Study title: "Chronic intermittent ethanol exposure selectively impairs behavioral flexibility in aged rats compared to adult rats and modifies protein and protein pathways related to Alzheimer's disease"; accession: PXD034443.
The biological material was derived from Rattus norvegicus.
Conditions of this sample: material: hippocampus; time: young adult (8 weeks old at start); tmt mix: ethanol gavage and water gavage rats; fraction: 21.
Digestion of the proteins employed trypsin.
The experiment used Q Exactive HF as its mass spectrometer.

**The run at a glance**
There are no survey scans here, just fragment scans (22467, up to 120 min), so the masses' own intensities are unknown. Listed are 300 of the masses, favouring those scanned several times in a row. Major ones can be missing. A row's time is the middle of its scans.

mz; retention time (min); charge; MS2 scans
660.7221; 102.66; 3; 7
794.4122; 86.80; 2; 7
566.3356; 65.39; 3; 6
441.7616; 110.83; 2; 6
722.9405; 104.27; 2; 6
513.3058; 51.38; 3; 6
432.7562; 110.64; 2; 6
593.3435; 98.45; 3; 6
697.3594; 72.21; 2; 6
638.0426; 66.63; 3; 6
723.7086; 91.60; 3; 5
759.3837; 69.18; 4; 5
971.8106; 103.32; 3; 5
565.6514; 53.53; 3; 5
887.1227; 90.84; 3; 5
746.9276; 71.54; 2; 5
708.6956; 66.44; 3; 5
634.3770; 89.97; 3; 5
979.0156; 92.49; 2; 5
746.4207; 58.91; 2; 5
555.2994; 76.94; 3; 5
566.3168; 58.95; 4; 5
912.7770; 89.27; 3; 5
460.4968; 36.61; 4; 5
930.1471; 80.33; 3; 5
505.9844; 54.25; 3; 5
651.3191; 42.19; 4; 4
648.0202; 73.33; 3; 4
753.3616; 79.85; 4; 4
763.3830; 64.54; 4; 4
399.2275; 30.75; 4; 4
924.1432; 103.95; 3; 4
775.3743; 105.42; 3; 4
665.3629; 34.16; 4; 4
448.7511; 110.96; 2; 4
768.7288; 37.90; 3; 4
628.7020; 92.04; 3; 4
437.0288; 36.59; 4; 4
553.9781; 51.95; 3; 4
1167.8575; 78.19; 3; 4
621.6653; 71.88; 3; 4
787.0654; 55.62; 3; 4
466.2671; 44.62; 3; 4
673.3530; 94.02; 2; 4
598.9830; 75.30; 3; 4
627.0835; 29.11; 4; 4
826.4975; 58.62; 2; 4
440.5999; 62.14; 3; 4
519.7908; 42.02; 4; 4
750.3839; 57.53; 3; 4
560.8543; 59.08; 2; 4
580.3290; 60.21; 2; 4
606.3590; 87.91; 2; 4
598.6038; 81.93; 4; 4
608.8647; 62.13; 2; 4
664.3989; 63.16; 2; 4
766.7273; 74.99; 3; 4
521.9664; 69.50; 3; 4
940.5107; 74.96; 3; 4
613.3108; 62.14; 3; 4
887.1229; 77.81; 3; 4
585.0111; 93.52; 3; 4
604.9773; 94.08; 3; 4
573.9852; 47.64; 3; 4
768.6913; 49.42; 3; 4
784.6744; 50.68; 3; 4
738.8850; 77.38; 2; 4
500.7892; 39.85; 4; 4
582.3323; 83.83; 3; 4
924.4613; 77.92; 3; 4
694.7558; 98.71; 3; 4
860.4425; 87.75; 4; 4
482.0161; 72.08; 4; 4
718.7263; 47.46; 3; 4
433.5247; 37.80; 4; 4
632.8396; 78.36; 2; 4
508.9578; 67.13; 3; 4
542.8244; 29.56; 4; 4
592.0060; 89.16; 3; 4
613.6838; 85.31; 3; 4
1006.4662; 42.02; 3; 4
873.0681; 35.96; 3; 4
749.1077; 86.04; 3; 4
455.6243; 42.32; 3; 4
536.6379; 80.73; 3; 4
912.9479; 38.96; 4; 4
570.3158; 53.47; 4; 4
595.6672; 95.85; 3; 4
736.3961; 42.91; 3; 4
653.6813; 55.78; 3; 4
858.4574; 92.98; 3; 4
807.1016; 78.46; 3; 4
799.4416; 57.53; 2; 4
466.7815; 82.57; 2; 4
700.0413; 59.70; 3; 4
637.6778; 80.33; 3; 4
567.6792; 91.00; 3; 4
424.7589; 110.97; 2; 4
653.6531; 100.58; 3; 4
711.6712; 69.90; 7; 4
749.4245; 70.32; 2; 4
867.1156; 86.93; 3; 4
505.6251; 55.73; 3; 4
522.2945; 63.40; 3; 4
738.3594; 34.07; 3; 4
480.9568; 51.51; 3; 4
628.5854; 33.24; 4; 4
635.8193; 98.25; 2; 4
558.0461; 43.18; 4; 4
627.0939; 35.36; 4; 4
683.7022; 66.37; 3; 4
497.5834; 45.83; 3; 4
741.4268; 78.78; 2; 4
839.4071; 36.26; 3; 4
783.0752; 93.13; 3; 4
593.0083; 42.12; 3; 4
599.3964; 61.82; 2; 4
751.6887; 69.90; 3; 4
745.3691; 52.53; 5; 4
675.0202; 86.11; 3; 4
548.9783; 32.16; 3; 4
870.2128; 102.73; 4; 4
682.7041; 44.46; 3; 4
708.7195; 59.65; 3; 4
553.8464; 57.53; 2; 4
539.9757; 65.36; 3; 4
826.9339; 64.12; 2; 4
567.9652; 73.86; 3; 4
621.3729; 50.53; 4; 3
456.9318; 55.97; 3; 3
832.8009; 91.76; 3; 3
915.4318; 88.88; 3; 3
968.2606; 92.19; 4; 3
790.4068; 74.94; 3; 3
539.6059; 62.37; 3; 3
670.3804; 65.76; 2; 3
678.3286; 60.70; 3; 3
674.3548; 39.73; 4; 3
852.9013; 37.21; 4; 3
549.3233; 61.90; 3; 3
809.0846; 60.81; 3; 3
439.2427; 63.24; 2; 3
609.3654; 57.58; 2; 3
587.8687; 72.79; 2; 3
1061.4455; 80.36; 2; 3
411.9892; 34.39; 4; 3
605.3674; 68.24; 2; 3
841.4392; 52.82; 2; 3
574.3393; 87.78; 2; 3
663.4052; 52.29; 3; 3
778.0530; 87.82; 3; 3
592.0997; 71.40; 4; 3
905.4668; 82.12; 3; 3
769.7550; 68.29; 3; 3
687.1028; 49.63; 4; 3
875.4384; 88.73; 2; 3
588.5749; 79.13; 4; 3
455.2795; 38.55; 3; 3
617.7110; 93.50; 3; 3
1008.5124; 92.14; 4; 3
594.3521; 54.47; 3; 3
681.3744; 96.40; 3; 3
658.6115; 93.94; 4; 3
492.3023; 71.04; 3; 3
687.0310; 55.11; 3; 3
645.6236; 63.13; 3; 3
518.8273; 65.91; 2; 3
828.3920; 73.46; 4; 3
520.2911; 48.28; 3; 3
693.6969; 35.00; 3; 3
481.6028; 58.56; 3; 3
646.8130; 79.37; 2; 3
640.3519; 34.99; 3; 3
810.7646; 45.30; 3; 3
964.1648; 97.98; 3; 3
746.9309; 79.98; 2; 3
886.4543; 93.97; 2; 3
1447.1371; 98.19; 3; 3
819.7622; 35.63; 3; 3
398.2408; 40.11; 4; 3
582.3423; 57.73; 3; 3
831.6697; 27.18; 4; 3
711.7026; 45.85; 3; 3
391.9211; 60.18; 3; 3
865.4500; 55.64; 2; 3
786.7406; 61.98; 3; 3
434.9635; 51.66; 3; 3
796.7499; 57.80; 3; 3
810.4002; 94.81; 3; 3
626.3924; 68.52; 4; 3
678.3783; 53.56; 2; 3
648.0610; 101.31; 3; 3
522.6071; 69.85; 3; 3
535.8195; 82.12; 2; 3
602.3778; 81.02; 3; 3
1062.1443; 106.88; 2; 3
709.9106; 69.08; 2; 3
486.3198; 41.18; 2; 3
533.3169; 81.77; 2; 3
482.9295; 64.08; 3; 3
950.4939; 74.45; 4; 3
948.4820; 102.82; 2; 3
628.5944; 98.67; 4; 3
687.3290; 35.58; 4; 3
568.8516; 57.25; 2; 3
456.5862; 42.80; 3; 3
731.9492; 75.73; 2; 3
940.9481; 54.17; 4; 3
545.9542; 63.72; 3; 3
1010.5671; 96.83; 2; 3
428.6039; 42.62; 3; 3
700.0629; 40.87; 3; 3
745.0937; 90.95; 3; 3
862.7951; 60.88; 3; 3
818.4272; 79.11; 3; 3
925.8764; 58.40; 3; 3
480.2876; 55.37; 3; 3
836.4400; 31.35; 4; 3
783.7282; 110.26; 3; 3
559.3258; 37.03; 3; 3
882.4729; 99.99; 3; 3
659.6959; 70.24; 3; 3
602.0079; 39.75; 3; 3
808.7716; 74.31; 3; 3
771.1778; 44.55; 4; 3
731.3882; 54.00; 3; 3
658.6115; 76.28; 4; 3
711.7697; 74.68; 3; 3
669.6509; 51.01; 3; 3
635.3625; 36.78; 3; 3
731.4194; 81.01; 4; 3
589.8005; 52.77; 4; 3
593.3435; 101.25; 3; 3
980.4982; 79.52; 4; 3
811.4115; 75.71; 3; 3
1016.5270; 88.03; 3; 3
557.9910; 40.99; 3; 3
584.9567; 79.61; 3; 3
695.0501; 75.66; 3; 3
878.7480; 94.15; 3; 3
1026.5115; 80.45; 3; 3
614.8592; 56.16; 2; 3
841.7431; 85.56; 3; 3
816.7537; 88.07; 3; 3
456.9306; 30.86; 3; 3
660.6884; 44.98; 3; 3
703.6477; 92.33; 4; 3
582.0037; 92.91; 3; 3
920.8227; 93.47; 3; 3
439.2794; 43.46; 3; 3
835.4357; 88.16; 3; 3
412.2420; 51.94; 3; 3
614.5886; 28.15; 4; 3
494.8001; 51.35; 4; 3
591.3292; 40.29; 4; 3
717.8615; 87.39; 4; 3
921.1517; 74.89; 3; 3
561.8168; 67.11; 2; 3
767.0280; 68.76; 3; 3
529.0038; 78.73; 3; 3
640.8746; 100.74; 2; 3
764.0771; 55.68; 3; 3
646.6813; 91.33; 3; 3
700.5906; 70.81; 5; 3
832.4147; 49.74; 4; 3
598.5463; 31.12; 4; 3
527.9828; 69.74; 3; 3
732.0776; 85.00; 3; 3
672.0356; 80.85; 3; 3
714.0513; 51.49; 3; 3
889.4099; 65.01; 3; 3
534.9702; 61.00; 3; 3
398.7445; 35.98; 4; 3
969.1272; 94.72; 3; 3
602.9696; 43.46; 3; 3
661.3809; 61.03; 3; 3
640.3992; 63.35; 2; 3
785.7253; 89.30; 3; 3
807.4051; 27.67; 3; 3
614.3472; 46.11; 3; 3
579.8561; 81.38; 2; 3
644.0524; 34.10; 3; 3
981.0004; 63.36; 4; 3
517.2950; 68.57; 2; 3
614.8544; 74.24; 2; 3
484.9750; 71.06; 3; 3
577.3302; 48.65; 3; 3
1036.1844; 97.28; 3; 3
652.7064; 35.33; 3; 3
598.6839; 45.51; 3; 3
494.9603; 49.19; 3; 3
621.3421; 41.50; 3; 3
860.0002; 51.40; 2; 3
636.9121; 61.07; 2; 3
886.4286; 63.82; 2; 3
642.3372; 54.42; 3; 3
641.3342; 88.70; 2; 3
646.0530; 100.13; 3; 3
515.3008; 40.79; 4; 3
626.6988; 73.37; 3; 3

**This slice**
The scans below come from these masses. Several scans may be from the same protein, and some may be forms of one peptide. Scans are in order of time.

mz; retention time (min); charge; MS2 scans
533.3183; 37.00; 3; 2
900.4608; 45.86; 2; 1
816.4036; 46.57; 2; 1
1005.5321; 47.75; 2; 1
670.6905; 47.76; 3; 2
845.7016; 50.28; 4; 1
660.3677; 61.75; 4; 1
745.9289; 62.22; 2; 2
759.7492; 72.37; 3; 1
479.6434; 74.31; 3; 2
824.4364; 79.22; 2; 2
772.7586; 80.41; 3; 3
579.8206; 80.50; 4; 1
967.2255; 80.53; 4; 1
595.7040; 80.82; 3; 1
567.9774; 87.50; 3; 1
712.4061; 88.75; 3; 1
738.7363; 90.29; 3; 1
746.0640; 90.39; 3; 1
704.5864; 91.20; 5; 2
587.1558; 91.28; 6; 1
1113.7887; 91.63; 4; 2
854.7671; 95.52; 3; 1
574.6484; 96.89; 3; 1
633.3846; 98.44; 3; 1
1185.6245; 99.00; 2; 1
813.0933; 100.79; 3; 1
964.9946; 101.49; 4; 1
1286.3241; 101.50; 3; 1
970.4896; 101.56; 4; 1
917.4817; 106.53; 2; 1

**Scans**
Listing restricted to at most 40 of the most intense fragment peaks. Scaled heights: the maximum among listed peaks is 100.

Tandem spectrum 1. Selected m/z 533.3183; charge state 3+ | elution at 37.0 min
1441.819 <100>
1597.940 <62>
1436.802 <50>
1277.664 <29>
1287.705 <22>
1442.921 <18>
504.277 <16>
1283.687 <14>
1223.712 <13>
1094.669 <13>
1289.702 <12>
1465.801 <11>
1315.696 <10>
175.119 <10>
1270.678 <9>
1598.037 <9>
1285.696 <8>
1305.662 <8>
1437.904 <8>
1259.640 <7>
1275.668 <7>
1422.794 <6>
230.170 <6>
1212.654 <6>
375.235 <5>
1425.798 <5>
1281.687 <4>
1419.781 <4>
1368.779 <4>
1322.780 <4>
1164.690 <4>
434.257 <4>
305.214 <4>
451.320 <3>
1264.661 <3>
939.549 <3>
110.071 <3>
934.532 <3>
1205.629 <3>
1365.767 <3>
What each peak is: 1597.940 is prec, 504.277 is y4, 1223.712 is b5, 1094.669 is b4, 175.119 is y1, 375.235 is y3, 1322.780 is b6, 1164.690 is y7, 434.257 is b1, 305.214 is intact tag
Peptide: [TMTpro]-ELK[TMTpro]DEVTR - 0.90
From: Kinesin-like protein KIF1A (Kif1a, F1M4A4)

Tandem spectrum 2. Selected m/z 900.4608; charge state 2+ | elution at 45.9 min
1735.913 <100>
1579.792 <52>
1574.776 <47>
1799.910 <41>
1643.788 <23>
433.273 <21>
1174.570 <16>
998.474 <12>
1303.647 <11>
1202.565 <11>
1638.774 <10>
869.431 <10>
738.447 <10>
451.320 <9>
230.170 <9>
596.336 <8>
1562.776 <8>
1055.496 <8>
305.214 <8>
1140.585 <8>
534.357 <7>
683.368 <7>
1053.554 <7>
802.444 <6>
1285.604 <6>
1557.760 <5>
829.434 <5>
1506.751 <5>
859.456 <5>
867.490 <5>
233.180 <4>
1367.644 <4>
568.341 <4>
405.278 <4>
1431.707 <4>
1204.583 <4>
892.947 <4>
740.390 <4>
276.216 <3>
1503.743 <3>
What each peak is: 1799.910 is prec, 433.273 is b1, 1174.570 is a8, 998.474 is b6, 1303.647 is y9-CH4SO, 1202.565 is b8, 869.431 is b5, 738.447 is y4-CH4SO, 451.320 is y1, 596.336 is b2, 1055.496 is b7, 305.214 is intact tag, 1140.585 is y8-CH4SO, 534.357 is y2-CH4SO, 683.368 is b3, 1053.554 is y7-CH4SO, 802.444 is y4, 1285.604 is b9-CH4SO, 867.490 is y5-CH4SO, 1367.644 is y9, 568.341 is a2, 405.278 is a1, 1204.583 is y8, 740.390 is b4
Peptide: [TMTpro]-QYSGEEGFM[Oxidation]K[TMTpro] - 0.99
From: Unconventional myosin-Va (Myo5a, Q9QYF3)

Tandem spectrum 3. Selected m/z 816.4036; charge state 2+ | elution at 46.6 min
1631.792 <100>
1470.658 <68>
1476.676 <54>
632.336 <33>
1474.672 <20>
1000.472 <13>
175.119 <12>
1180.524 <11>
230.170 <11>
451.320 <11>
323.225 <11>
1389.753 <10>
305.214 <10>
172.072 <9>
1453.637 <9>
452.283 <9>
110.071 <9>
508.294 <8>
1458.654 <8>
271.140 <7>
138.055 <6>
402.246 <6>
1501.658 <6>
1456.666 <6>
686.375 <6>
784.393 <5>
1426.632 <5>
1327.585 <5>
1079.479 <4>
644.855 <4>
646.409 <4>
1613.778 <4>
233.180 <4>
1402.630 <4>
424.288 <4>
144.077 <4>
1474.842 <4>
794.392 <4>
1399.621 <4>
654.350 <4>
What each peak is: 1631.792 is prec, 632.336 is y5, 1000.472 is b6, 175.119 is y1, 1180.524 is y10, 305.214 is intact tag, 452.283 is b1, 402.246 is y3, 784.393 is b4, 1327.585 is b9-NH3, 1079.479 is y9, 424.288 is a1
Peptide: [TMTpro]-FTC[Carbamidomethyl]ATDTENIR - 0.99
From: Guanine nucleotide-binding protein G(q) subunit alpha (Gnaq, P82471) (or a close relative)

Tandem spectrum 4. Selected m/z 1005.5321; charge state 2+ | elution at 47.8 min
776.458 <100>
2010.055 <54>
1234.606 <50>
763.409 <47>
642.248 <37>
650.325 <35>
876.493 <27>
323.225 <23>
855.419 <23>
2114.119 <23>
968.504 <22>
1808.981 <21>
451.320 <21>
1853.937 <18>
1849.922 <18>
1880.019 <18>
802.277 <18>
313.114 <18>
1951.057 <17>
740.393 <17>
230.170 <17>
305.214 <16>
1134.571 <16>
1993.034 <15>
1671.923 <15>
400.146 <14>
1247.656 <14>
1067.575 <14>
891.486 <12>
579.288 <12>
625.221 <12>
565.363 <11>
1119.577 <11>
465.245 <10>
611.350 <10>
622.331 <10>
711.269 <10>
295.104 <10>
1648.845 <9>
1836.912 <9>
What each peak is: 776.458 is y4, 2010.055 is prec, 1234.606 is b8, 763.409 is b4, 650.325 is b3, 876.493 is b5, 451.320 is y1, 305.214 is intact tag, 1134.571 is y7, 1247.656 is y8, 891.486 is y5, 579.288 is b2, 565.363 is y2, 1119.577 is b7, 465.245 is b1, 622.331 is a3
Peptide: [TMTpro]-C[Carbamidomethyl]NAIINEDPNNK[TMTpro] - 0.99
From: Kinesin-like protein KIF1A (Kif1a, F1M4A4)

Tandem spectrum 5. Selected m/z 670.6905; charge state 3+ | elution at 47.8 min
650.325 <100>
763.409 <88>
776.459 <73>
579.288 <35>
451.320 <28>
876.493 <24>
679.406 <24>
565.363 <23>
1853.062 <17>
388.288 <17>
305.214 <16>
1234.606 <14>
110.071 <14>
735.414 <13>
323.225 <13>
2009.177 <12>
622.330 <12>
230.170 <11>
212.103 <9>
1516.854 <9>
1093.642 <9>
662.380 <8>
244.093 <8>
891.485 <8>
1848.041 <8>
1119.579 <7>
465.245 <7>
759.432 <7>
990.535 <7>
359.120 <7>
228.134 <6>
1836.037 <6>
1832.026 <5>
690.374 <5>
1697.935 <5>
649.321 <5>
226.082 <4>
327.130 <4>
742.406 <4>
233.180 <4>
The same neutral mass as scan 4, in a different charge state and at about the same time. Recurring here: that scan's b4, b5, b7, b8, y1, y2, y4 and y5.
What each peak is: 650.325 is b3, 763.409 is b4, 776.459 is y4, 579.288 is b2, 451.320 is y1, 876.493 is b5, 679.406 is y3, 565.363 is y2, 305.214 is intact tag, 1234.606 is b8, 735.414 is a4, 622.330 is a3, 212.103 is internal-PN, 662.380 is y3-NH3, 244.093 is internal-NE, 891.485 is y5, 1119.579 is b7, 465.245 is b1, 759.432 is y4-NH3, 990.535 is b6, 359.120 is internal-NED, 228.134 is internal-IN, 226.082 is internal-NE-H2O, 327.130 is internal-DPN
Peptide: [TMTpro]-C[Carbamidomethyl]NAIINEDPNNK[TMTpro] - 0.99
From: Kinesin-like protein KIF1A (Kif1a, F1M4A4)

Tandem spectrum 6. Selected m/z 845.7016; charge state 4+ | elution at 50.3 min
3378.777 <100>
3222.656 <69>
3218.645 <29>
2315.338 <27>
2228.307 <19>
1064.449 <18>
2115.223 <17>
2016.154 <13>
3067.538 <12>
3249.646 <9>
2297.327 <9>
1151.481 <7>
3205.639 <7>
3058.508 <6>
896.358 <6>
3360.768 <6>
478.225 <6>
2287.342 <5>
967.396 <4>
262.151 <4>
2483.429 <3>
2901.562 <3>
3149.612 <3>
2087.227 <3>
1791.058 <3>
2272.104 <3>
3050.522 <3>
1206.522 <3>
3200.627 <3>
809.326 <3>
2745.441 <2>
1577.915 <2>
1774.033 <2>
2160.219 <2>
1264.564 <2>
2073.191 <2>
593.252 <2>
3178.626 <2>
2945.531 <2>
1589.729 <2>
What each peak is: 1064.449 is y10, 1151.481 is y11, 896.358 is y8, 478.225 is y4, 967.396 is y9, 262.151 is y2, 1791.058 is b10, 2272.104 is y21, 809.326 is y7, 1577.915 is b8-NH3, 1774.033 is b10-NH3, 1264.564 is y12, 593.252 is y5, 1589.729 is y15
Peptide: [TMTpro]-EK[TMTpro]LETTQRPVPEVLSPASSEDSESR - 0.99
From: Kinesin-like protein KIF1A (Kif1a, F1M4A4)

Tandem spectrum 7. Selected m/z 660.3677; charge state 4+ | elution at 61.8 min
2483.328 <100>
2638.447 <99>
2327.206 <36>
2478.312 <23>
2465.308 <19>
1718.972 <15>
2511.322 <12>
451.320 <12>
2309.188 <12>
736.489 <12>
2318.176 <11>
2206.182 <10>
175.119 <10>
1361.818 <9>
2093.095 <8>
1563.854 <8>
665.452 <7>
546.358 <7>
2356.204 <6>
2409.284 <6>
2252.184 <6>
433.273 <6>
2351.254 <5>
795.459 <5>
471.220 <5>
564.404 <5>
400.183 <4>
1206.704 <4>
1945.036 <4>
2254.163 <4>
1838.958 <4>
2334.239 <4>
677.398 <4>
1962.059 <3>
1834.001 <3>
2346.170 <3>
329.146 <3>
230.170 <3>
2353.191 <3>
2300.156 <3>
What each peak is: 2638.447 is prec, 1718.972 is y11, 2206.182 is y15, 175.119 is y1, 1361.818 is y8, 2093.095 is y14, 546.358 is b2, 2252.184 is b13, 433.273 is b1, 2351.254 is b14, 1945.036 is y13-NH3, 2334.239 is b14-NH3, 677.398 is b3, 1962.059 is y13, 1834.001 is y12
Peptide: [TMTpro]-QLMQDELDRK[TMTpro]EEQVLR - 0.99
From: Unconventional myosin-Va (Myo5a, Q9QYF3)

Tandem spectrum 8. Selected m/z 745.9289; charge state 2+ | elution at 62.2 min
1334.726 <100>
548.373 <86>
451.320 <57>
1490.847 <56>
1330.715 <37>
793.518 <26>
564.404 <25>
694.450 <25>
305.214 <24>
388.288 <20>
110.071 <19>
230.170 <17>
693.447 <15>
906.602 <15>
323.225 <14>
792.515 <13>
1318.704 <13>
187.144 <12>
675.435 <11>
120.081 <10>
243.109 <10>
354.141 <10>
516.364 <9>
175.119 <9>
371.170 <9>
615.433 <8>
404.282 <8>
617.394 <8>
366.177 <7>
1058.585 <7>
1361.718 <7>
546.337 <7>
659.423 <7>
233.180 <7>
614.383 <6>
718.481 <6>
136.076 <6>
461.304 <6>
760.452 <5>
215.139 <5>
What each peak is: 1490.847 is prec, 305.214 is intact tag, 175.119 is y1, 617.394 is b3, 1058.585 is y9
Peptide: [TMTpro]-QAIIEELNTR - 0.90
From: A-kinase anchoring protein 9 (Akap9, A0A0G2K548)

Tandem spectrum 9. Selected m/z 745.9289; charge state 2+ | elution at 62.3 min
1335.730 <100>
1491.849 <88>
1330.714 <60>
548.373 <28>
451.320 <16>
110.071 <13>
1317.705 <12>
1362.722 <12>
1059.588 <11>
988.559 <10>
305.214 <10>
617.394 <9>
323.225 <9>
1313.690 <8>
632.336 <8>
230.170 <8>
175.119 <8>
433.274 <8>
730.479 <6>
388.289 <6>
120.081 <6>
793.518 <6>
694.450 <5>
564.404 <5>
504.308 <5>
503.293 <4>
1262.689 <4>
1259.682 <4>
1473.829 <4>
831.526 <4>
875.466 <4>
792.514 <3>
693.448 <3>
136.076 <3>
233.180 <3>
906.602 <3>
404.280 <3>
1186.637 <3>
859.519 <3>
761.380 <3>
What each peak is: 988.559 is b6, 305.214 is intact tag, 617.394 is b3, 632.336 is y5, 175.119 is y1, 433.274 is b1, 730.479 is b4, 504.308 is b2, 503.293 is y4, 831.526 is a5, 859.519 is b5, 761.380 is y6
Peptide: [TMTpro]-QAIIEELNTR - 0.90
From: A-kinase anchoring protein 9 (Akap9, A0A0G2K548)

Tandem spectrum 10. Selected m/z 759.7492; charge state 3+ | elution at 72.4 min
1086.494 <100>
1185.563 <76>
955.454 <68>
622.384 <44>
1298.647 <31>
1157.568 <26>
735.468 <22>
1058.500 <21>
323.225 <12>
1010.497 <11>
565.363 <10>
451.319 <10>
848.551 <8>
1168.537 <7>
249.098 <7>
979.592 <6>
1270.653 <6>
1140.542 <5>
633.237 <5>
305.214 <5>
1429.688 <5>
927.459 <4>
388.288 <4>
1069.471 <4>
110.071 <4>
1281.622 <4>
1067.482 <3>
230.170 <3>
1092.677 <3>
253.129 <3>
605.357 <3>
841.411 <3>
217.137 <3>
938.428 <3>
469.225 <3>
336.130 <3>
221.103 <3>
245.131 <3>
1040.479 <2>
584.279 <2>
What each peak is: nothing assigned
Peptide: unknown

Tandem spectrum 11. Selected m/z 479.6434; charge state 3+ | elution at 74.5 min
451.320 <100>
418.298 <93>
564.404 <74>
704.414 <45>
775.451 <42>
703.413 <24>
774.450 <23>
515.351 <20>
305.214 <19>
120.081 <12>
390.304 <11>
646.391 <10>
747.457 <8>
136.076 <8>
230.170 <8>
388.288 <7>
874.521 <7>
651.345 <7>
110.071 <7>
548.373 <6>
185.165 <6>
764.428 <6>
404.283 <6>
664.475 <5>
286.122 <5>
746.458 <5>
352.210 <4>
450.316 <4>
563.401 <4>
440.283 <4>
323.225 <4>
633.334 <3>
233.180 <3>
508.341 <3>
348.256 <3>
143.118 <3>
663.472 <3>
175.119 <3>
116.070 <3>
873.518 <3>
What each peak is: 451.320 is y1, 418.298 is b1, 564.404 is y2, 703.413 is b4, 774.450 is b5, 515.351 is b2, 305.214 is intact tag, 390.304 is a1, 646.391 is b3, 286.122 is internal-PMG, 746.458 is a5, 663.472 is y3, 873.518 is b6
Peptide: [TMTpro]-LPMGAVIK[TMTpro] - 0.99
From: Amine oxidase [flavin-containing] A (Maoa, P21396)

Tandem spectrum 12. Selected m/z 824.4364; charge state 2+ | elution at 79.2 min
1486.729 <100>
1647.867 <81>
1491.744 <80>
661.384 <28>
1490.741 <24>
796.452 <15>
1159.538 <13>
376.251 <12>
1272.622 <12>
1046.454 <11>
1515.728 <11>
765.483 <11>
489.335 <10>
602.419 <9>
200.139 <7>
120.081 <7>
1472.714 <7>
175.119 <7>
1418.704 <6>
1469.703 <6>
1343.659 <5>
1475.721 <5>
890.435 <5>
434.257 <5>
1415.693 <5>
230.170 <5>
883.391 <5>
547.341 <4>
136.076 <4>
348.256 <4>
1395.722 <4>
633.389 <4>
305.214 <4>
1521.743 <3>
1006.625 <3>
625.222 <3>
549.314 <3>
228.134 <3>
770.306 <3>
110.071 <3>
What each peak is: 1647.867 is prec, 1159.538 is y8, 376.251 is b1, 1272.622 is y9, 1046.454 is y7, 765.483 is b4, 489.335 is b2, 602.419 is b3, 120.081 is F immonium, 175.119 is y1, 883.391 is y6, 136.076 is Y immonium, 348.256 is a1, 305.214 is intact tag, 1006.625 is b6, 625.222 is y4-NH3, 770.306 is y5
Peptide: [TMTpro]-AIIYLQC[Carbamidomethyl]C[Carbamidomethyl]FR - 0.99
From: Unconventional myosin-Va (Myo5a, Q9QYF3)

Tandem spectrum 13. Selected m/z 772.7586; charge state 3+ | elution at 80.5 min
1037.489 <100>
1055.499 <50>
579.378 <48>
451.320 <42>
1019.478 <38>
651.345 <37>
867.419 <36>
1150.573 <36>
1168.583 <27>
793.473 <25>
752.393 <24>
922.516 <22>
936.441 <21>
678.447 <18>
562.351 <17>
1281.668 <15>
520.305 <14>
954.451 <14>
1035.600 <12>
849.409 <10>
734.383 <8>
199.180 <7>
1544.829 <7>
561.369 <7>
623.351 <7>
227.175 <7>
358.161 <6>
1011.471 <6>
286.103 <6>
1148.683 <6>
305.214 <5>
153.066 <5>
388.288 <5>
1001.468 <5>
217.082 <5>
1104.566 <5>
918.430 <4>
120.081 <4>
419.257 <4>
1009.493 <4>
What each peak is: 1037.489 is b7-H2O, 1055.499 is b7, 579.378 is y2, 451.320 is y1, 651.345 is b3, 867.419 is b5, 1150.573 is b8-H2O, 1168.583 is b8, 793.473 is y4, 752.393 is b4, 922.516 is y5, 936.441 is b6-H2O, 678.447 is y3, 562.351 is y2-NH3, 1281.668 is b9, 520.305 is b2, 954.451 is b6, 1035.600 is y6, 849.409 is b5-H2O, 734.383 is b4-H2O, 199.180 is internal-IL-CO, 561.369 is y2-H2O, 623.351 is a3, 227.175 is internal-IL, 358.161 is internal-LED, 1148.683 is y7, 305.214 is intact tag, 217.082 is internal-TD, 419.257 is b1
Peptide: [TMTpro]-NTMTDSTILLEDVQK[TMTpro] - 0.99
From: Unconventional myosin-Va (Myo5a, Q9QYF3)

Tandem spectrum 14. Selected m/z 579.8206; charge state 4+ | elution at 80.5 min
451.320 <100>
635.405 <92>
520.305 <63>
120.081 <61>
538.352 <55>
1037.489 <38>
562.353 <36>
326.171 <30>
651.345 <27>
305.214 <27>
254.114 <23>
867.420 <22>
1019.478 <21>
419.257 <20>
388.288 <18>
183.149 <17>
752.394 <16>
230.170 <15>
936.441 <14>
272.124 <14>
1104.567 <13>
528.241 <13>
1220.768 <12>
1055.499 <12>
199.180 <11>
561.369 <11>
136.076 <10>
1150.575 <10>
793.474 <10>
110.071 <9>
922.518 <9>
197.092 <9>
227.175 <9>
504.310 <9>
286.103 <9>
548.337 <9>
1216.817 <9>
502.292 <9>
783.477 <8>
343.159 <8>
Same neutral mass as scan 13, at another charge and at about the same time. The peaks in common include scan 13's b2, b3, b4, b5, b7, y1, y4 and y5.
What each peak is: 451.320 is y1, 520.305 is b2, 1037.489 is b7-H2O, 562.353 is y2-NH3, 651.345 is b3, 305.214 is intact tag, 867.420 is b5, 419.257 is b1, 752.394 is b4, 936.441 is b6-H2O, 1055.499 is b7, 199.180 is internal-IL-CO, 561.369 is y2-H2O, 1150.575 is b8-H2O, 793.474 is y4, 922.518 is y5, 227.175 is internal-IL, 502.292 is b2-H2O, 343.159 is internal-DVQ
Peptide: [TMTpro]-NTMTDSTILLEDVQK[TMTpro] - 0.99
From: Unconventional myosin-Va (Myo5a, Q9QYF3)

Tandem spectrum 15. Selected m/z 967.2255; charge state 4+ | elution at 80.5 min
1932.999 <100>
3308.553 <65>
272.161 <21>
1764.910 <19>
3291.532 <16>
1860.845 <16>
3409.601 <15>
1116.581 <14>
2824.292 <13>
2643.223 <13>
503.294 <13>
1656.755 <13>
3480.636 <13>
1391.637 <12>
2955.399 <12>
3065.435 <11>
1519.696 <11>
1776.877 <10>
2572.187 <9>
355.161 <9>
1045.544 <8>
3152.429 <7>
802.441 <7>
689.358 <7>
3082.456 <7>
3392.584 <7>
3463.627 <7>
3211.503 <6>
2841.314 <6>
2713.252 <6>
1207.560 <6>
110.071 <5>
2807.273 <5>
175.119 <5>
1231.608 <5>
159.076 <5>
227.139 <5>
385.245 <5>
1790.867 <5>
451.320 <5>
What each peak is: 1860.845 is y16, 1116.581 is y10, 503.294 is y4, 1656.755 is y14, 1391.637 is y12, 1519.696 is y13, 355.161 is internal-PEQ, 1045.544 is y9, 802.441 is y7, 689.358 is y6, 110.071 is H immonium, 175.119 is y1, 1231.608 is y11
Peptide: [TMTpro]-SAIIATPEQLQAAYEDGFHQC[Carbamidomethyl]DAGWLADQTVR - 0.90
From: Aggrecan core protein (Acan, P07897)

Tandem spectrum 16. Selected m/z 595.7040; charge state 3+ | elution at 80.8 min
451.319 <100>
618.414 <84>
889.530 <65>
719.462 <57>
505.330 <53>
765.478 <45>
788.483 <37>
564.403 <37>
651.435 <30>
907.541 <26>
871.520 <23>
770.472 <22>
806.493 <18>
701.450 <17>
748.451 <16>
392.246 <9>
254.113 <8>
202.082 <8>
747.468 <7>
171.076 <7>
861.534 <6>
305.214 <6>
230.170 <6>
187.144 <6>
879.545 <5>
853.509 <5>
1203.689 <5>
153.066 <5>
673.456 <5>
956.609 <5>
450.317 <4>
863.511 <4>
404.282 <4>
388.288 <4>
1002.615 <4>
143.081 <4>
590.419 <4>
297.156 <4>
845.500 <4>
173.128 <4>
What each peak is: 451.319 is y1, 618.414 is b3, 889.530 is b6-H2O, 719.462 is b4, 505.330 is b2, 765.478 is y4, 788.483 is b5-H2O, 564.403 is y2, 651.435 is y3, 907.541 is b6, 806.493 is b5, 701.450 is b4-H2O, 748.451 is y4-NH3, 392.246 is b1, 202.082 is internal-NS, 747.468 is y4-H2O, 861.534 is y5-NH3, 305.214 is intact tag, 879.545 is a6, 1203.689 is b9-H2O, 1002.615 is b7-H2O, 590.419 is a3
Peptide: [TMTpro]-SLLTSTINSIK[TMTpro] - 0.99
From: Unconventional myosin-Va (Myo5a, Q9QYF3)

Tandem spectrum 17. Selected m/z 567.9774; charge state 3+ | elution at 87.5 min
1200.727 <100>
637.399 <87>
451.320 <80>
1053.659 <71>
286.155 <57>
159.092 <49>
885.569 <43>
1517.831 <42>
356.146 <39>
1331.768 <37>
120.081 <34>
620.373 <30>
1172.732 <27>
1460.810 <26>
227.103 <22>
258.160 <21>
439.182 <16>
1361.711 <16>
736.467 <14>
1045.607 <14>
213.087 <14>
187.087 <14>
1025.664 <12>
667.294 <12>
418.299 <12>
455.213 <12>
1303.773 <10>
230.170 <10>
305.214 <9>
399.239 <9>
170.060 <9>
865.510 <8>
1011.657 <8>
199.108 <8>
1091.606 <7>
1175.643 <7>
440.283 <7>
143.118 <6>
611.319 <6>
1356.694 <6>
What each peak is: 637.399 is y2, 451.320 is y1, 286.155 is b2, 159.092 is W immonium, 356.146 is internal-PEE, 620.373 is y2-NH3, 258.160 is a2, 439.182 is internal-PDPE, 736.467 is y3, 667.294 is internal-PDPEEV, 455.213 is internal-PEEV, 305.214 is intact tag, 399.239 is b3, 865.510 is y4, 1091.606 is y6, 611.319 is b5
Peptide: VWIPDPEEVWK[TMTpro] - 0.98
From: Unconventional myosin-Va (Myo5a, Q9QYF3)

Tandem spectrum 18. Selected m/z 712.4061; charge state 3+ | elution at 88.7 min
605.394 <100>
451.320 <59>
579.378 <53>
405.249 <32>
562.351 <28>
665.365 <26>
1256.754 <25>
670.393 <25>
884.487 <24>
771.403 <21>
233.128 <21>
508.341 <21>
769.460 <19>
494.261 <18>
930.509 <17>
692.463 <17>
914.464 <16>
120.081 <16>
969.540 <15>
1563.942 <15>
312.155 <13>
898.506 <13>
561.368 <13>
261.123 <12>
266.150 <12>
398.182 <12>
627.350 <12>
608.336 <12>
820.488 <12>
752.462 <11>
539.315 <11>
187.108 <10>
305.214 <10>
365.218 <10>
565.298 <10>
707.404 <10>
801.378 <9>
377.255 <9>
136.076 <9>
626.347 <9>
What each peak is: 451.320 is y1, 579.378 is y2, 405.249 is internal-PPPL, 562.351 is y2-NH3, 665.365 is internal-PYPPPL, 1256.754 is y9, 494.261 is internal-PPAVE, 692.463 is y3, 1563.942 is y12, 312.155 is b3, 561.368 is y2-H2O, 266.150 is internal-PPA, 187.108 is a2, 305.214 is intact tag, 365.218 is internal-PPAV, 565.298 is internal-PPAVEA, 136.076 is Y immonium
Peptide: DVPYPPPLPPAVEAIQK[TMTpro] - 0.90
From: Prostaglandin reductase 2 (Ptgr2, Q5BK81)

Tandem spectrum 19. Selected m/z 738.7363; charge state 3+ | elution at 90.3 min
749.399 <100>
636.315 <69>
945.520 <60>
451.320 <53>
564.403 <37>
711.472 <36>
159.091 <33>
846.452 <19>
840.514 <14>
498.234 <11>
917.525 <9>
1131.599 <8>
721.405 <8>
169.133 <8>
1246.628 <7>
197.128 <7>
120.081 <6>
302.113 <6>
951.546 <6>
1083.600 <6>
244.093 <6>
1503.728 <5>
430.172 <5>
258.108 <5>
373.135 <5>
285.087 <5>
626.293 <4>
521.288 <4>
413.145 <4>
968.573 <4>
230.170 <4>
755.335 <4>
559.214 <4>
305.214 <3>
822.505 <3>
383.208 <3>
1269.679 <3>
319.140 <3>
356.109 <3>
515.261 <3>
What each peak is: 749.399 is b4, 636.315 is b3, 945.520 is b6, 451.320 is y1, 564.403 is y2, 711.472 is y3, 159.091 is W immonium, 846.452 is b5, 840.514 is y4, 498.234 is internal-PVWD, 917.525 is a6, 1131.599 is b7, 721.405 is a4, 169.133 is internal-PV-CO, 1246.628 is b8, 197.128 is internal-PV, 120.081 is F immonium, 302.113 is internal-WD, 951.546 is y5-NH3, 1083.600 is y6, 244.093 is internal-DQ, 1503.728 is b10, 430.172 is internal-WDQ, 258.108 is internal-QE, 373.135 is internal-DQE, 626.293 is internal-PVWDQ, 521.288 is b2, 968.573 is y5, 755.335 is internal-PVWDQE, 559.214 is internal-WDQE, 305.214 is intact tag, 822.505 is y4-H2O, 383.208 is internal-PVW, 1269.679 is y7
Peptide: [TMTpro]-TDDIPVWDQEFLK[TMTpro] - 0.99
From: S-phase kinase-associated protein 1 (Skp1, Q6PEC4)

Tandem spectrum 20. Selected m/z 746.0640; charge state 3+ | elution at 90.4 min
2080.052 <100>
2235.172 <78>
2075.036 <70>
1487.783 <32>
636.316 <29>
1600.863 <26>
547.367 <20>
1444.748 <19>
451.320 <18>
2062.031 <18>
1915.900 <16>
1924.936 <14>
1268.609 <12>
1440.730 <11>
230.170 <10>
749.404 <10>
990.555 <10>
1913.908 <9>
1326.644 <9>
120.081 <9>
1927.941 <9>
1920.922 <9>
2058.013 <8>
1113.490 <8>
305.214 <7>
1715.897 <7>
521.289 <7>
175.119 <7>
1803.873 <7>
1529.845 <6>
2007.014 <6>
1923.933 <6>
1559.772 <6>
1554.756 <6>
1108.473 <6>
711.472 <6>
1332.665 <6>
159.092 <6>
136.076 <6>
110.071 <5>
Relative to scan 19, the neutral mass is about 21.98 Da heavier. Recurring here: scan 19's b2, b3, b4, y1 and y3. Moved by the same mass: that scan's b8 to 1268.609.
What each peak is: 1487.783 is y9, 636.316 is b3, 1600.863 is y10, 451.320 is y1, 1268.609 is b8, 749.404 is b4, 120.081 is F immonium, 305.214 is intact tag, 1715.897 is y11, 521.289 is b2, 711.472 is y3, 159.092 is W immonium
Peptide: [TMTpro]-TDDIPVWDQEFLK[TMTpro] and a sodium ion in place of a proton (+21.982 Da), position not fixed by the fragments - 0.90
From: S-phase kinase-associated protein 1 (Skp1, Q6PEC4)

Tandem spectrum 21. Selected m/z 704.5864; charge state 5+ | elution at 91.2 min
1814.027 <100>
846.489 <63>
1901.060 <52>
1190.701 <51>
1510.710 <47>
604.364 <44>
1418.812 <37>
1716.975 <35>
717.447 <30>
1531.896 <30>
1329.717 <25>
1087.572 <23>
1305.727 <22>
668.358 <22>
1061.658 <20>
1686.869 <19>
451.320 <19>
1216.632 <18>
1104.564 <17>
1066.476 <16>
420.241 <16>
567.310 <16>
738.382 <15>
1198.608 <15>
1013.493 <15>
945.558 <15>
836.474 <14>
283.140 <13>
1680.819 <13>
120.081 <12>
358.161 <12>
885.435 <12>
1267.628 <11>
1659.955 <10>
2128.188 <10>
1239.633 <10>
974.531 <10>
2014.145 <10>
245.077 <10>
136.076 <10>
What each peak is: 1814.027 is y16, 846.489 is b5, 1901.060 is y17, 1190.701 is y10, 604.364 is b3, 1418.812 is y12, 1716.975 is y15, 717.447 is b4, 1531.896 is y13, 1305.727 is y11, 1061.658 is y9, 1686.869 is b13-H2O, 945.558 is b6, 283.140 is internal-PGQ, 358.161 is internal-IDE, 1659.955 is y14, 2128.188 is y19, 2014.145 is y18, 245.077 is internal-DE
Peptide: [TMTpro]-IGELEVGQMENISPGQIIDEPIRPVNIPR isolated at M+1 - 0.98
From: Unconventional myosin-Va (Myo5a, Q9QYF3)

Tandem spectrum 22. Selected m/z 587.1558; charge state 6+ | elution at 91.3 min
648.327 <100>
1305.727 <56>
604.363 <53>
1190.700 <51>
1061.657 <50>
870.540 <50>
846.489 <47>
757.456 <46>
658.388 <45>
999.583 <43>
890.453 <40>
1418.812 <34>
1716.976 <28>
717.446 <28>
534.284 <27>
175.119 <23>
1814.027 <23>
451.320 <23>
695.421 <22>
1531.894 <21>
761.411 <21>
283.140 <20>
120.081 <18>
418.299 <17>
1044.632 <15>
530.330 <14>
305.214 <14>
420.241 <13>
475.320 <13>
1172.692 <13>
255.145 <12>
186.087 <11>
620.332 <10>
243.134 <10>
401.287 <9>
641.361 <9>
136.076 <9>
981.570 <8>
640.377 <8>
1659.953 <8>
What each peak is: 1305.727 is y11, 604.363 is b3, 1190.700 is y10, 1061.657 is y9, 846.489 is b5, 1418.812 is y12, 1716.976 is y15, 717.446 is b4, 175.119 is y1, 1814.027 is y16, 695.421 is y6, 1531.894 is y13, 283.140 is internal-PGQ, 418.299 is b1, 1044.632 is y9-NH3, 305.214 is intact tag, 475.320 is b2, 1172.692 is y10-H2O, 255.145 is y2-NH3, 186.087 is internal-GQ, 243.134 is internal-EL, 1659.953 is y14
Peptide: [TMTpro]-IGELEVGQMENISPGQIIDEPIRPVNIPR - 0.99
From: Unconventional myosin-Va (Myo5a, Q9QYF3)

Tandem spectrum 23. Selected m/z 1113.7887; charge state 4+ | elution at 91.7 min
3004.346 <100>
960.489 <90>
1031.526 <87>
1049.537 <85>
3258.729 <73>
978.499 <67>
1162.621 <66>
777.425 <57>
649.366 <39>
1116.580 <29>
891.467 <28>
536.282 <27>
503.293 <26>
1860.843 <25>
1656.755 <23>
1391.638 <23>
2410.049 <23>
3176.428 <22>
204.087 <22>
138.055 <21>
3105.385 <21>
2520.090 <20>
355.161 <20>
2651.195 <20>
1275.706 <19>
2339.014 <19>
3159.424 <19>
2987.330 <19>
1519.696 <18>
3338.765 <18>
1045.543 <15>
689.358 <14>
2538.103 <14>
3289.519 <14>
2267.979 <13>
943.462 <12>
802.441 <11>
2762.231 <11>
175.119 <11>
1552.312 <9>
Compared with scan 15, this peptide measures about 586.25 Da heavier. Shared peaks include scan 15's y6, y7, y9, y10, y12, y13, y14 and y16.
What each peak is: 960.489 is b6-H2O, 1031.526 is b7-H2O, 1049.537 is b7, 978.499 is b6, 1162.621 is b8, 777.425 is b4, 649.366 is b3, 1116.580 is y10, 891.467 is b5, 536.282 is b2, 503.293 is y4, 1860.843 is y16, 1656.755 is y14, 1391.638 is y12, 2410.049 is y21, 2520.090 is y22-H2O, 355.161 is internal-PEQ, 2651.195 is y23, 1275.706 is b9, 2339.014 is y20, 3159.424 is y28-H2O, 2987.330 is y26-H2O, 1519.696 is y13, 1045.543 is y9, 689.358 is y6, 2538.103 is y22, 2267.979 is y19, 802.441 is y7, 2762.231 is y24-NH3, 175.119 is y1
Peptide: [TMTpro]-AC[Carbamidomethyl]LQNSAIIATPEQLQAAYEDGFHQC[Carbamidomethyl]DAGWLADQTVR - 0.99
From: Aggrecan core protein (Acan, P07897)

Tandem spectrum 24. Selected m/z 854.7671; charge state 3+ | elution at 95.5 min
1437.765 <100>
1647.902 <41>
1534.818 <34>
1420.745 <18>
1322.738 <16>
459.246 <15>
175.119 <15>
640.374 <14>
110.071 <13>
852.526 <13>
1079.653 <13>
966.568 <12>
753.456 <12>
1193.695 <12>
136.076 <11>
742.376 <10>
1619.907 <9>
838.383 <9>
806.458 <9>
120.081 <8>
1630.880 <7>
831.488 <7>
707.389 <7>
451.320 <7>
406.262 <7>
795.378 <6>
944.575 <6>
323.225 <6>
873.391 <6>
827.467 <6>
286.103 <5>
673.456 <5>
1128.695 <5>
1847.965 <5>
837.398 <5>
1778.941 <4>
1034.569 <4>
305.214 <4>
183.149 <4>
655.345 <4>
What each peak is: 1437.765 is b10, 1647.902 is b12, 1534.818 is b11, 1420.745 is b10-NH3, 1322.738 is b9, 640.374 is b3, 110.071 is H immonium, 852.526 is b5, 1079.653 is b7, 966.568 is b6, 753.456 is b4, 1193.695 is b8, 136.076 is Y immonium, 1619.907 is a12, 1630.880 is b12-NH3, 406.262 is b1, 1847.965 is b14-H2O, 1778.941 is b13, 305.214 is intact tag
Peptide: [TMTpro]-TPHLVNLNEDPLMSEC[Carbamidomethyl]LLY - 0.99
From: Kinesin-like protein KIF1A (Kif1a, F1M4A4) (or a close relative)

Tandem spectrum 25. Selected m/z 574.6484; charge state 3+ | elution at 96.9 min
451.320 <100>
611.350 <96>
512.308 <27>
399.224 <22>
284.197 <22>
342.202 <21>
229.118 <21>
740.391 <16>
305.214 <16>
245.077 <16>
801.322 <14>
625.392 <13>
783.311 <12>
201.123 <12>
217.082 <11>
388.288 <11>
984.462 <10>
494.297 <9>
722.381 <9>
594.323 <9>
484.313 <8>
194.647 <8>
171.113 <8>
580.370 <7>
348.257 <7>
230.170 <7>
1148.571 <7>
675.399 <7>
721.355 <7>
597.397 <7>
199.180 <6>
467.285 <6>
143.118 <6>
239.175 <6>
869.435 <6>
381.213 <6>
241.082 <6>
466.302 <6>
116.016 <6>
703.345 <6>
What each peak is: 451.320 is y1, 611.350 is y2, 512.308 is b5, 399.224 is internal-GILD, 284.197 is b3, 342.202 is internal-ILD, 229.118 is internal-LD, 740.391 is y3, 305.214 is intact tag, 245.077 is internal-DE, 625.392 is b6, 201.123 is internal-LD-CO, 217.082 is internal-DE-CO, 984.462 is y5, 494.297 is b5-H2O, 722.381 is y3-H2O, 594.323 is y2-NH3, 484.313 is a5, 171.113 is b2, 597.397 is a6, 143.118 is a2, 869.435 is y4
Peptide: LGILDLLDEEC[Carbamidomethyl]K[TMTpro] - 0.98
From: Unconventional myosin-Va (Myo5a, Q9QYF3) (or a close relative)

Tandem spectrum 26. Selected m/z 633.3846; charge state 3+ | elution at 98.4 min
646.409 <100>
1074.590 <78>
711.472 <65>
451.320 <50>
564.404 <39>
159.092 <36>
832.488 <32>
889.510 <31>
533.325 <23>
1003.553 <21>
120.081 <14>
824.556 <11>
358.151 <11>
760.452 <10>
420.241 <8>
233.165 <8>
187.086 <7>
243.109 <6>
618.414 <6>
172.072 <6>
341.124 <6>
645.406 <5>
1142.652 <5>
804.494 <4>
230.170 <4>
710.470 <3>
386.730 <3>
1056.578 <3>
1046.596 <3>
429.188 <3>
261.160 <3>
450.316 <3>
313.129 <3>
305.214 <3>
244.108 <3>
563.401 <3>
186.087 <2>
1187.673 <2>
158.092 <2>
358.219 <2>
What each peak is: 646.409 is b3, 1074.590 is b7, 711.472 is y3, 451.320 is y1, 564.404 is y2, 159.092 is W immonium, 832.488 is b4, 889.510 is b5, 533.325 is b2, 1003.553 is b6, 120.081 is F immonium, 824.556 is y4, 358.151 is internal-WGN, 420.241 is b1, 233.165 is internal-IF-CO, 243.109 is internal-GNA, 618.414 is a3, 172.072 is internal-GN, 804.494 is a4, 1056.578 is b7-H2O, 1046.596 is a7, 429.188 is internal-WGNA, 261.160 is internal-IF, 305.214 is intact tag, 244.108 is internal-WG, 186.087 is internal-NA, 1187.673 is b8, 158.092 is internal-NA-CO
Peptide: [TMTpro]-DLLWGNAIFLK[TMTpro] - 0.99
From: Kinesin-like protein KIF1A (Kif1a, F1M4A4)

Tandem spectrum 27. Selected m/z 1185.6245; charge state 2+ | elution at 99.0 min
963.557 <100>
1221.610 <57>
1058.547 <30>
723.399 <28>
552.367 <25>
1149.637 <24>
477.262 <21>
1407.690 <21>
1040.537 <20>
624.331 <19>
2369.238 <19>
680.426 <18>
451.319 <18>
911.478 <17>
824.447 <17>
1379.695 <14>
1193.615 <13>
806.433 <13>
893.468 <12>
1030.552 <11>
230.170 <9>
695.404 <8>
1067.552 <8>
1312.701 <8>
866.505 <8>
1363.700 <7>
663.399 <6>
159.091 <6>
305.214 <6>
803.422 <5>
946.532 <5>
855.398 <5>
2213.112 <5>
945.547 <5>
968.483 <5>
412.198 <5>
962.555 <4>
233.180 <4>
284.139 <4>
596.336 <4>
What each peak is: 963.557 is y5, 1221.610 is b8, 1058.547 is b7, 723.399 is b4, 552.367 is y2, 1149.637 is y6, 477.262 is b2, 1407.690 is b9, 1040.537 is b7-H2O, 624.331 is b3, 680.426 is y3, 451.319 is y1, 911.478 is b6, 824.447 is b5, 1379.695 is a9, 1193.615 is a8, 806.433 is b5-H2O, 893.468 is b6-H2O, 1030.552 is a7, 695.404 is a4, 1312.701 is y7, 866.505 is y4, 663.399 is y3-NH3, 159.091 is W immonium, 305.214 is intact tag, 946.532 is y5-NH3, 945.547 is y5-H2O, 412.198 is internal-PWQ, 284.139 is internal-WP, 596.336 is a3
Peptide: [TMTpro]-GDFVTSFYWPWQTK[TMTpro] - 0.99
From: Prostaglandin reductase 2 (Ptgr2, Q5BK81)

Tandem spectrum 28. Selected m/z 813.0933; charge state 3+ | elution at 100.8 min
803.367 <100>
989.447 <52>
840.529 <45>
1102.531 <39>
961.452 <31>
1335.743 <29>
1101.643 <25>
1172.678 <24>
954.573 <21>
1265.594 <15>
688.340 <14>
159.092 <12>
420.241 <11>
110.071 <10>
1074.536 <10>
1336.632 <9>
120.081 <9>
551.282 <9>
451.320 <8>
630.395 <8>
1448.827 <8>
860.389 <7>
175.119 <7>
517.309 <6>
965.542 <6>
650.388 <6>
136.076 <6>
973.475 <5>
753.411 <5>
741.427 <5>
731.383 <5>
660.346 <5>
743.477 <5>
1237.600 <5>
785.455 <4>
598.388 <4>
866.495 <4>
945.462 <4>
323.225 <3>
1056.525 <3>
What each peak is: 803.367 is b4, 989.447 is b5, 840.529 is y8, 1102.531 is b6, 961.452 is a5, 1335.743 is y12, 1101.643 is y10, 1172.678 is y11, 954.573 is y9, 1265.594 is b7, 688.340 is b3, 159.092 is W immonium, 420.241 is b1, 110.071 is H immonium, 1074.536 is a6, 1336.632 is b8, 120.081 is F immonium, 551.282 is b2, 630.395 is y6, 1448.827 is y13, 175.119 is y1, 517.309 is y5, 136.076 is Y immonium, 660.346 is a3, 743.477 is y7, 1237.600 is a7
Peptide: [TMTpro]-DMHDWLYAFNPLLAGTIR - 0.99
From: Kinesin-like protein KIF1A (Kif1a, F1M4A4)

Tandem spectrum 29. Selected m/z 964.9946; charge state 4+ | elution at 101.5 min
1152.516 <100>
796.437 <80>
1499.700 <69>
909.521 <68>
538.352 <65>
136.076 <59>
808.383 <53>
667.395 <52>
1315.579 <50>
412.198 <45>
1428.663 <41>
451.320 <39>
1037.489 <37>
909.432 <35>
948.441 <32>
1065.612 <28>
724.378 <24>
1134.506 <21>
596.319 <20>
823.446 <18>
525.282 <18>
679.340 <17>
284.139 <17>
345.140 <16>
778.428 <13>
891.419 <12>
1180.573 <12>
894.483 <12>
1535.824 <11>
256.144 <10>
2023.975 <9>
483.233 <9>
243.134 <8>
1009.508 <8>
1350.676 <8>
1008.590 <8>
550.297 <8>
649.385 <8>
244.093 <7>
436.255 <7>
What each peak is: 1152.516 is b8, 796.437 is y4, 1499.700 is b11, 909.521 is y5, 538.352 is y2, 136.076 is Y immonium, 808.383 is b4, 667.395 is y3, 1315.579 is b9, 412.198 is internal-PWQ, 1428.663 is b10, 451.320 is y1, 1037.489 is b7, 909.432 is b5, 948.441 is b6-H2O, 1065.612 is y7, 724.378 is y12-NH3++, 1134.506 is b8-H2O, 596.319 is internal-PWQLA, 525.282 is internal-PWQL, 679.340 is b3, 284.139 is internal-PW, 345.140 is internal-TGAD, 778.428 is y4-H2O, 891.419 is b5-H2O, 1535.824 is y13, 256.144 is internal-PW-CO, 2023.975 is b15, 483.233 is internal-APWQ, 243.134 is internal-IE, 1008.590 is y6, 550.297 is b2, 649.385 is y3-H2O, 244.093 is internal-NE, 436.255 is b1
Peptide: [TMTpro]-MNEETGADYLAPWQLAQVADGGGLGVIEESK[TMTpro] - 0.99
From: Prostaglandin reductase 2 (Ptgr2, Q5BK81)

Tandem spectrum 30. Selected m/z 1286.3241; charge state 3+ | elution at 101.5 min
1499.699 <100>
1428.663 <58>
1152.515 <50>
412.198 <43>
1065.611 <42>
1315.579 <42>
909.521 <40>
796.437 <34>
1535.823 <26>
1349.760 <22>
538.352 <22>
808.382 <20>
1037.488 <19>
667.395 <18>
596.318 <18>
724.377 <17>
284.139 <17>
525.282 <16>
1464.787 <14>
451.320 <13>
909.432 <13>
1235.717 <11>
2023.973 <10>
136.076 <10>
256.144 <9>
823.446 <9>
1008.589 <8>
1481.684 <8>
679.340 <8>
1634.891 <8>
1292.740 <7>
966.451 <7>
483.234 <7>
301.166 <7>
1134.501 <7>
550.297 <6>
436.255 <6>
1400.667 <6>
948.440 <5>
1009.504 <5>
Same neutral mass as scan 29, in a different charge state and at about the same time. Shared peaks include that scan's y1, y2, y3, y4, y5, y6, y7 and y13.
What each peak is: 1499.699 is b11, 1428.663 is b10, 1152.515 is b8, 412.198 is internal-PWQ, 1065.611 is y7, 1315.579 is b9, 909.521 is y5, 796.437 is y4, 1535.823 is y13, 1349.760 is y11, 538.352 is y2, 808.382 is b4, 1037.488 is b7, 667.395 is y3, 596.318 is internal-PWQLA, 724.377 is y12-NH3++, 284.139 is internal-PW, 525.282 is internal-PWQL, 1464.787 is y12, 451.320 is y1, 909.432 is b5, 1235.717 is y9, 2023.973 is b15, 136.076 is Y immonium, 256.144 is internal-PW-CO, 1008.589 is y6, 1481.684 is b11-H2O, 679.340 is b3, 1634.891 is y14, 1292.740 is y10, 966.451 is b6, 483.234 is internal-APWQ, 1134.501 is b8-H2O, 550.297 is b2, 436.255 is b1, 1400.667 is a10, 948.440 is b6-H2O
Peptide: [TMTpro]-MNEETGADYLAPWQLAQVADGGGLGVIEESK[TMTpro] - 0.99
From: Prostaglandin reductase 2 (Ptgr2, Q5BK81)

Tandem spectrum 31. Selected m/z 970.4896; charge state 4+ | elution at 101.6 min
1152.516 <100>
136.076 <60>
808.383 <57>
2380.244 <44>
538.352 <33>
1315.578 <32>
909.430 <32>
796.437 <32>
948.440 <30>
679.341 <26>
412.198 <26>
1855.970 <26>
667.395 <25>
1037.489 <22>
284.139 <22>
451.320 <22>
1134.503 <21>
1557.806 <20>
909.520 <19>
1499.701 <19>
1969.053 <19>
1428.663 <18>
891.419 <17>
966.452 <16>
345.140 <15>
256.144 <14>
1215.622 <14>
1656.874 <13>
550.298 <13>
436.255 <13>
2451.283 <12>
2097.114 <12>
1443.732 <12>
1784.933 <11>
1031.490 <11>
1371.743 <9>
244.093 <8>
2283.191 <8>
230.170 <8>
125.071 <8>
Relative to scan 30, the neutral mass is about 21.98 Da heavier. Recurring here: scan 30's b9, b10, b11, y1, y2, y3, y4 and y5. Moved by the same mass: that scan's y13 to 1557.806, y14 to 1656.874.
What each peak is: 1152.516 is b8, 136.076 is Y immonium, 808.383 is b4, 2380.244 is y20, 538.352 is y2, 1315.578 is b9, 909.430 is b5, 796.437 is y4, 948.440 is b6-H2O, 679.341 is b3, 412.198 is internal-PWQ, 1855.970 is y16, 667.395 is y3, 1037.489 is b7, 284.139 is internal-PW, 451.320 is y1, 1134.503 is b8-H2O, 1557.806 is y13, 909.520 is y5, 1499.701 is b11, 1969.053 is y17, 1428.663 is b10, 891.419 is b5-H2O, 966.452 is b6, 345.140 is internal-TGAD, 256.144 is internal-PW-CO, 1656.874 is y14, 550.298 is b2, 436.255 is b1, 2451.283 is y21, 2097.114 is y18, 1784.933 is y15, 244.093 is internal-NE, 2283.191 is y19
Peptide: [TMTpro]-MNEETGADYLAPWQLAQVADGGGLGVIEESK[TMTpro] and a sodium ion in place of a proton (+21.982 Da), position not fixed by the fragments - 0.90
From: Prostaglandin reductase 2 (Ptgr2, Q5BK81)

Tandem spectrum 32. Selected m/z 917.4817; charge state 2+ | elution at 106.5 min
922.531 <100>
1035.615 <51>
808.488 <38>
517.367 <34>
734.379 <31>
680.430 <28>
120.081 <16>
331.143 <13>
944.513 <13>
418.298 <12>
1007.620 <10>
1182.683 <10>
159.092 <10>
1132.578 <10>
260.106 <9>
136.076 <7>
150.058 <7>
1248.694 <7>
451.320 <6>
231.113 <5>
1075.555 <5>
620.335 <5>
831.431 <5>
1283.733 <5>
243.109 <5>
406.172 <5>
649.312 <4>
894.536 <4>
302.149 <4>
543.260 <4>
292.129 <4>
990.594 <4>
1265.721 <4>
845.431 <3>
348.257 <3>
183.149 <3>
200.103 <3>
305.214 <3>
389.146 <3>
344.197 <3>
What each peak is: 922.531 is b5, 1035.615 is b6, 808.488 is b4, 517.367 is b2, 680.430 is b3, 120.081 is F immonium, 331.143 is y3-H2O, 418.298 is b1, 1007.620 is a6, 1182.683 is b7, 260.106 is internal-MQ, 136.076 is Y immonium, 150.058 is y1, 1283.733 is b8, 243.109 is internal-QN, 406.172 is internal-YQN, 894.536 is a5, 292.129 is internal-YQ, 1265.721 is b8-H2O, 200.103 is internal-QA, 305.214 is intact tag
Peptide: [TMTpro]-LVYQNIFTAMQAM - 0.99
From: Guanine nucleotide-binding protein G(q) subunit alpha (Gnaq, P82471)

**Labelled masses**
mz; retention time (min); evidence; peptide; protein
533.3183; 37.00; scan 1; [TMTpro]-ELK[TMTpro]DEVTR; Kif1a
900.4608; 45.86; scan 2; [TMTpro]-QYSGEEGFM[Oxidation]K[TMTpro]; Myo5a
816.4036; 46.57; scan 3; [TMTpro]-FTC[Carbamidomethyl]ATDTENIR; Gnaq (or a close relative)
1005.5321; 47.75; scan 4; [TMTpro]-C[Carbamidomethyl]NAIINEDPNNK[TMTpro]; Kif1a
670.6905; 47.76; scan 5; [TMTpro]-C[Carbamidomethyl]NAIINEDPNNK[TMTpro]; Kif1a
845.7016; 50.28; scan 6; [TMTpro]-EK[TMTpro]LETTQRPVPEVLSPASSEDSESR; Kif1a
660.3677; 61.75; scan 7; [TMTpro]-QLMQDELDRK[TMTpro]EEQVLR; Myo5a
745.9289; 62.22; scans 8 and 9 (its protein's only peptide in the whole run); [TMTpro]-QAIIEELNTR; Akap9 (rests on one peptide)
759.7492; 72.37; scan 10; unlabelled; -
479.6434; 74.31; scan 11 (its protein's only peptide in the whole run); [TMTpro]-LPMGAVIK[TMTpro]; Maoa (rests on one peptide)
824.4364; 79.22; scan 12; [TMTpro]-AIIYLQC[Carbamidomethyl]C[Carbamidomethyl]FR; Myo5a
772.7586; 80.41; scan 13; [TMTpro]-NTMTDSTILLEDVQK[TMTpro]; Myo5a
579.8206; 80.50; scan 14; [TMTpro]-NTMTDSTILLEDVQK[TMTpro]; Myo5a
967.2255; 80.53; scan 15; [TMTpro]-SAIIATPEQLQAAYEDGFHQC[Carbamidomethyl]DAGWLADQTVR; Acan
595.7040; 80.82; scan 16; [TMTpro]-SLLTSTINSIK[TMTpro]; Myo5a
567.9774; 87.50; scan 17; VWIPDPEEVWK[TMTpro]; Myo5a
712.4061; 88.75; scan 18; DVPYPPPLPPAVEAIQK[TMTpro]; Ptgr2
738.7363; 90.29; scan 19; [TMTpro]-TDDIPVWDQEFLK[TMTpro]; Skp1
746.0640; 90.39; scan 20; [TMTpro]-TDDIPVWDQEFLK[TMTpro] and a sodium ion in place of a proton (+21.982 Da), position not fixed by the fragments; Skp1
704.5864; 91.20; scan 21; [TMTpro]-IGELEVGQMENISPGQIIDEPIRPVNIPR isolated at M+1; Myo5a
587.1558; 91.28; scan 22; [TMTpro]-IGELEVGQMENISPGQIIDEPIRPVNIPR; Myo5a
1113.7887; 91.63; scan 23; [TMTpro]-AC[Carbamidomethyl]LQNSAIIATPEQLQAAYEDGFHQC[Carbamidomethyl]DAGWLADQTVR; Acan
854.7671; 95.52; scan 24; [TMTpro]-TPHLVNLNEDPLMSEC[Carbamidomethyl]LLY; Kif1a (or a close relative)
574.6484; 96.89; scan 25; LGILDLLDEEC[Carbamidomethyl]K[TMTpro]; Myo5a (or a close relative)
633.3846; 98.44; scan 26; [TMTpro]-DLLWGNAIFLK[TMTpro]; Kif1a
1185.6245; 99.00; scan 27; [TMTpro]-GDFVTSFYWPWQTK[TMTpro]; Ptgr2
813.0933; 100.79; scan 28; [TMTpro]-DMHDWLYAFNPLLAGTIR; Kif1a
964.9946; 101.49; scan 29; [TMTpro]-MNEETGADYLAPWQLAQVADGGGLGVIEESK[TMTpro]; Ptgr2
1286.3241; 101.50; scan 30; [TMTpro]-MNEETGADYLAPWQLAQVADGGGLGVIEESK[TMTpro]; Ptgr2
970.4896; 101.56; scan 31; [TMTpro]-MNEETGADYLAPWQLAQVADGGGLGVIEESK[TMTpro] plus a sodium ion in place of a proton (+21.982 Da), site not determined; Ptgr2
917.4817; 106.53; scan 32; [TMTpro]-LVYQNIFTAMQAM; Gnaq

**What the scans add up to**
- Scans 1, 4, 5, 6, 24, 26 and 28: 6 peptides of Kinesin-like protein KIF1A (Kif1a, F1M4A4). These scans cover residues 356-367, 371-378, 500-518, 733-743, 1416-1440 and 1677-1694 of its 1707 residues. 1 of the peptides could also come from a close relative.
- Scans 2, 7, 12, 13, 14, 16, 17, 21, 22 and 25: 8 peptides of Unconventional myosin-Va (Myo5a, Q9QYF3). These scans cover residues 13-23, 503-514, 888-897, 1170-1185, 1287-1301, 1413-1441, 1504-1514 and 1543-1552 of its 1828 residues. 1 of the peptides could also come from a close relative.
- Scans 3 and 32: 2 peptides of Guanine nucleotide-binding protein G(q) subunit alpha (Gnaq, P82471). These scans cover residues 78-90 and 328-338 of its 359 residues. 1 of the peptides could also come from a close relative.
- Scans 15 and 23: 2 peptides of Aggrecan core protein (Acan, P07897). These scans cover residues 174-210 of its 2124 residues.
- Scans 18, 27, 29, 30 and 31: 3 peptides of Prostaglandin reductase 2 (Ptgr2, Q5BK81). These scans cover residues 56-86, 93-106 and 262-278 of its 351 residues.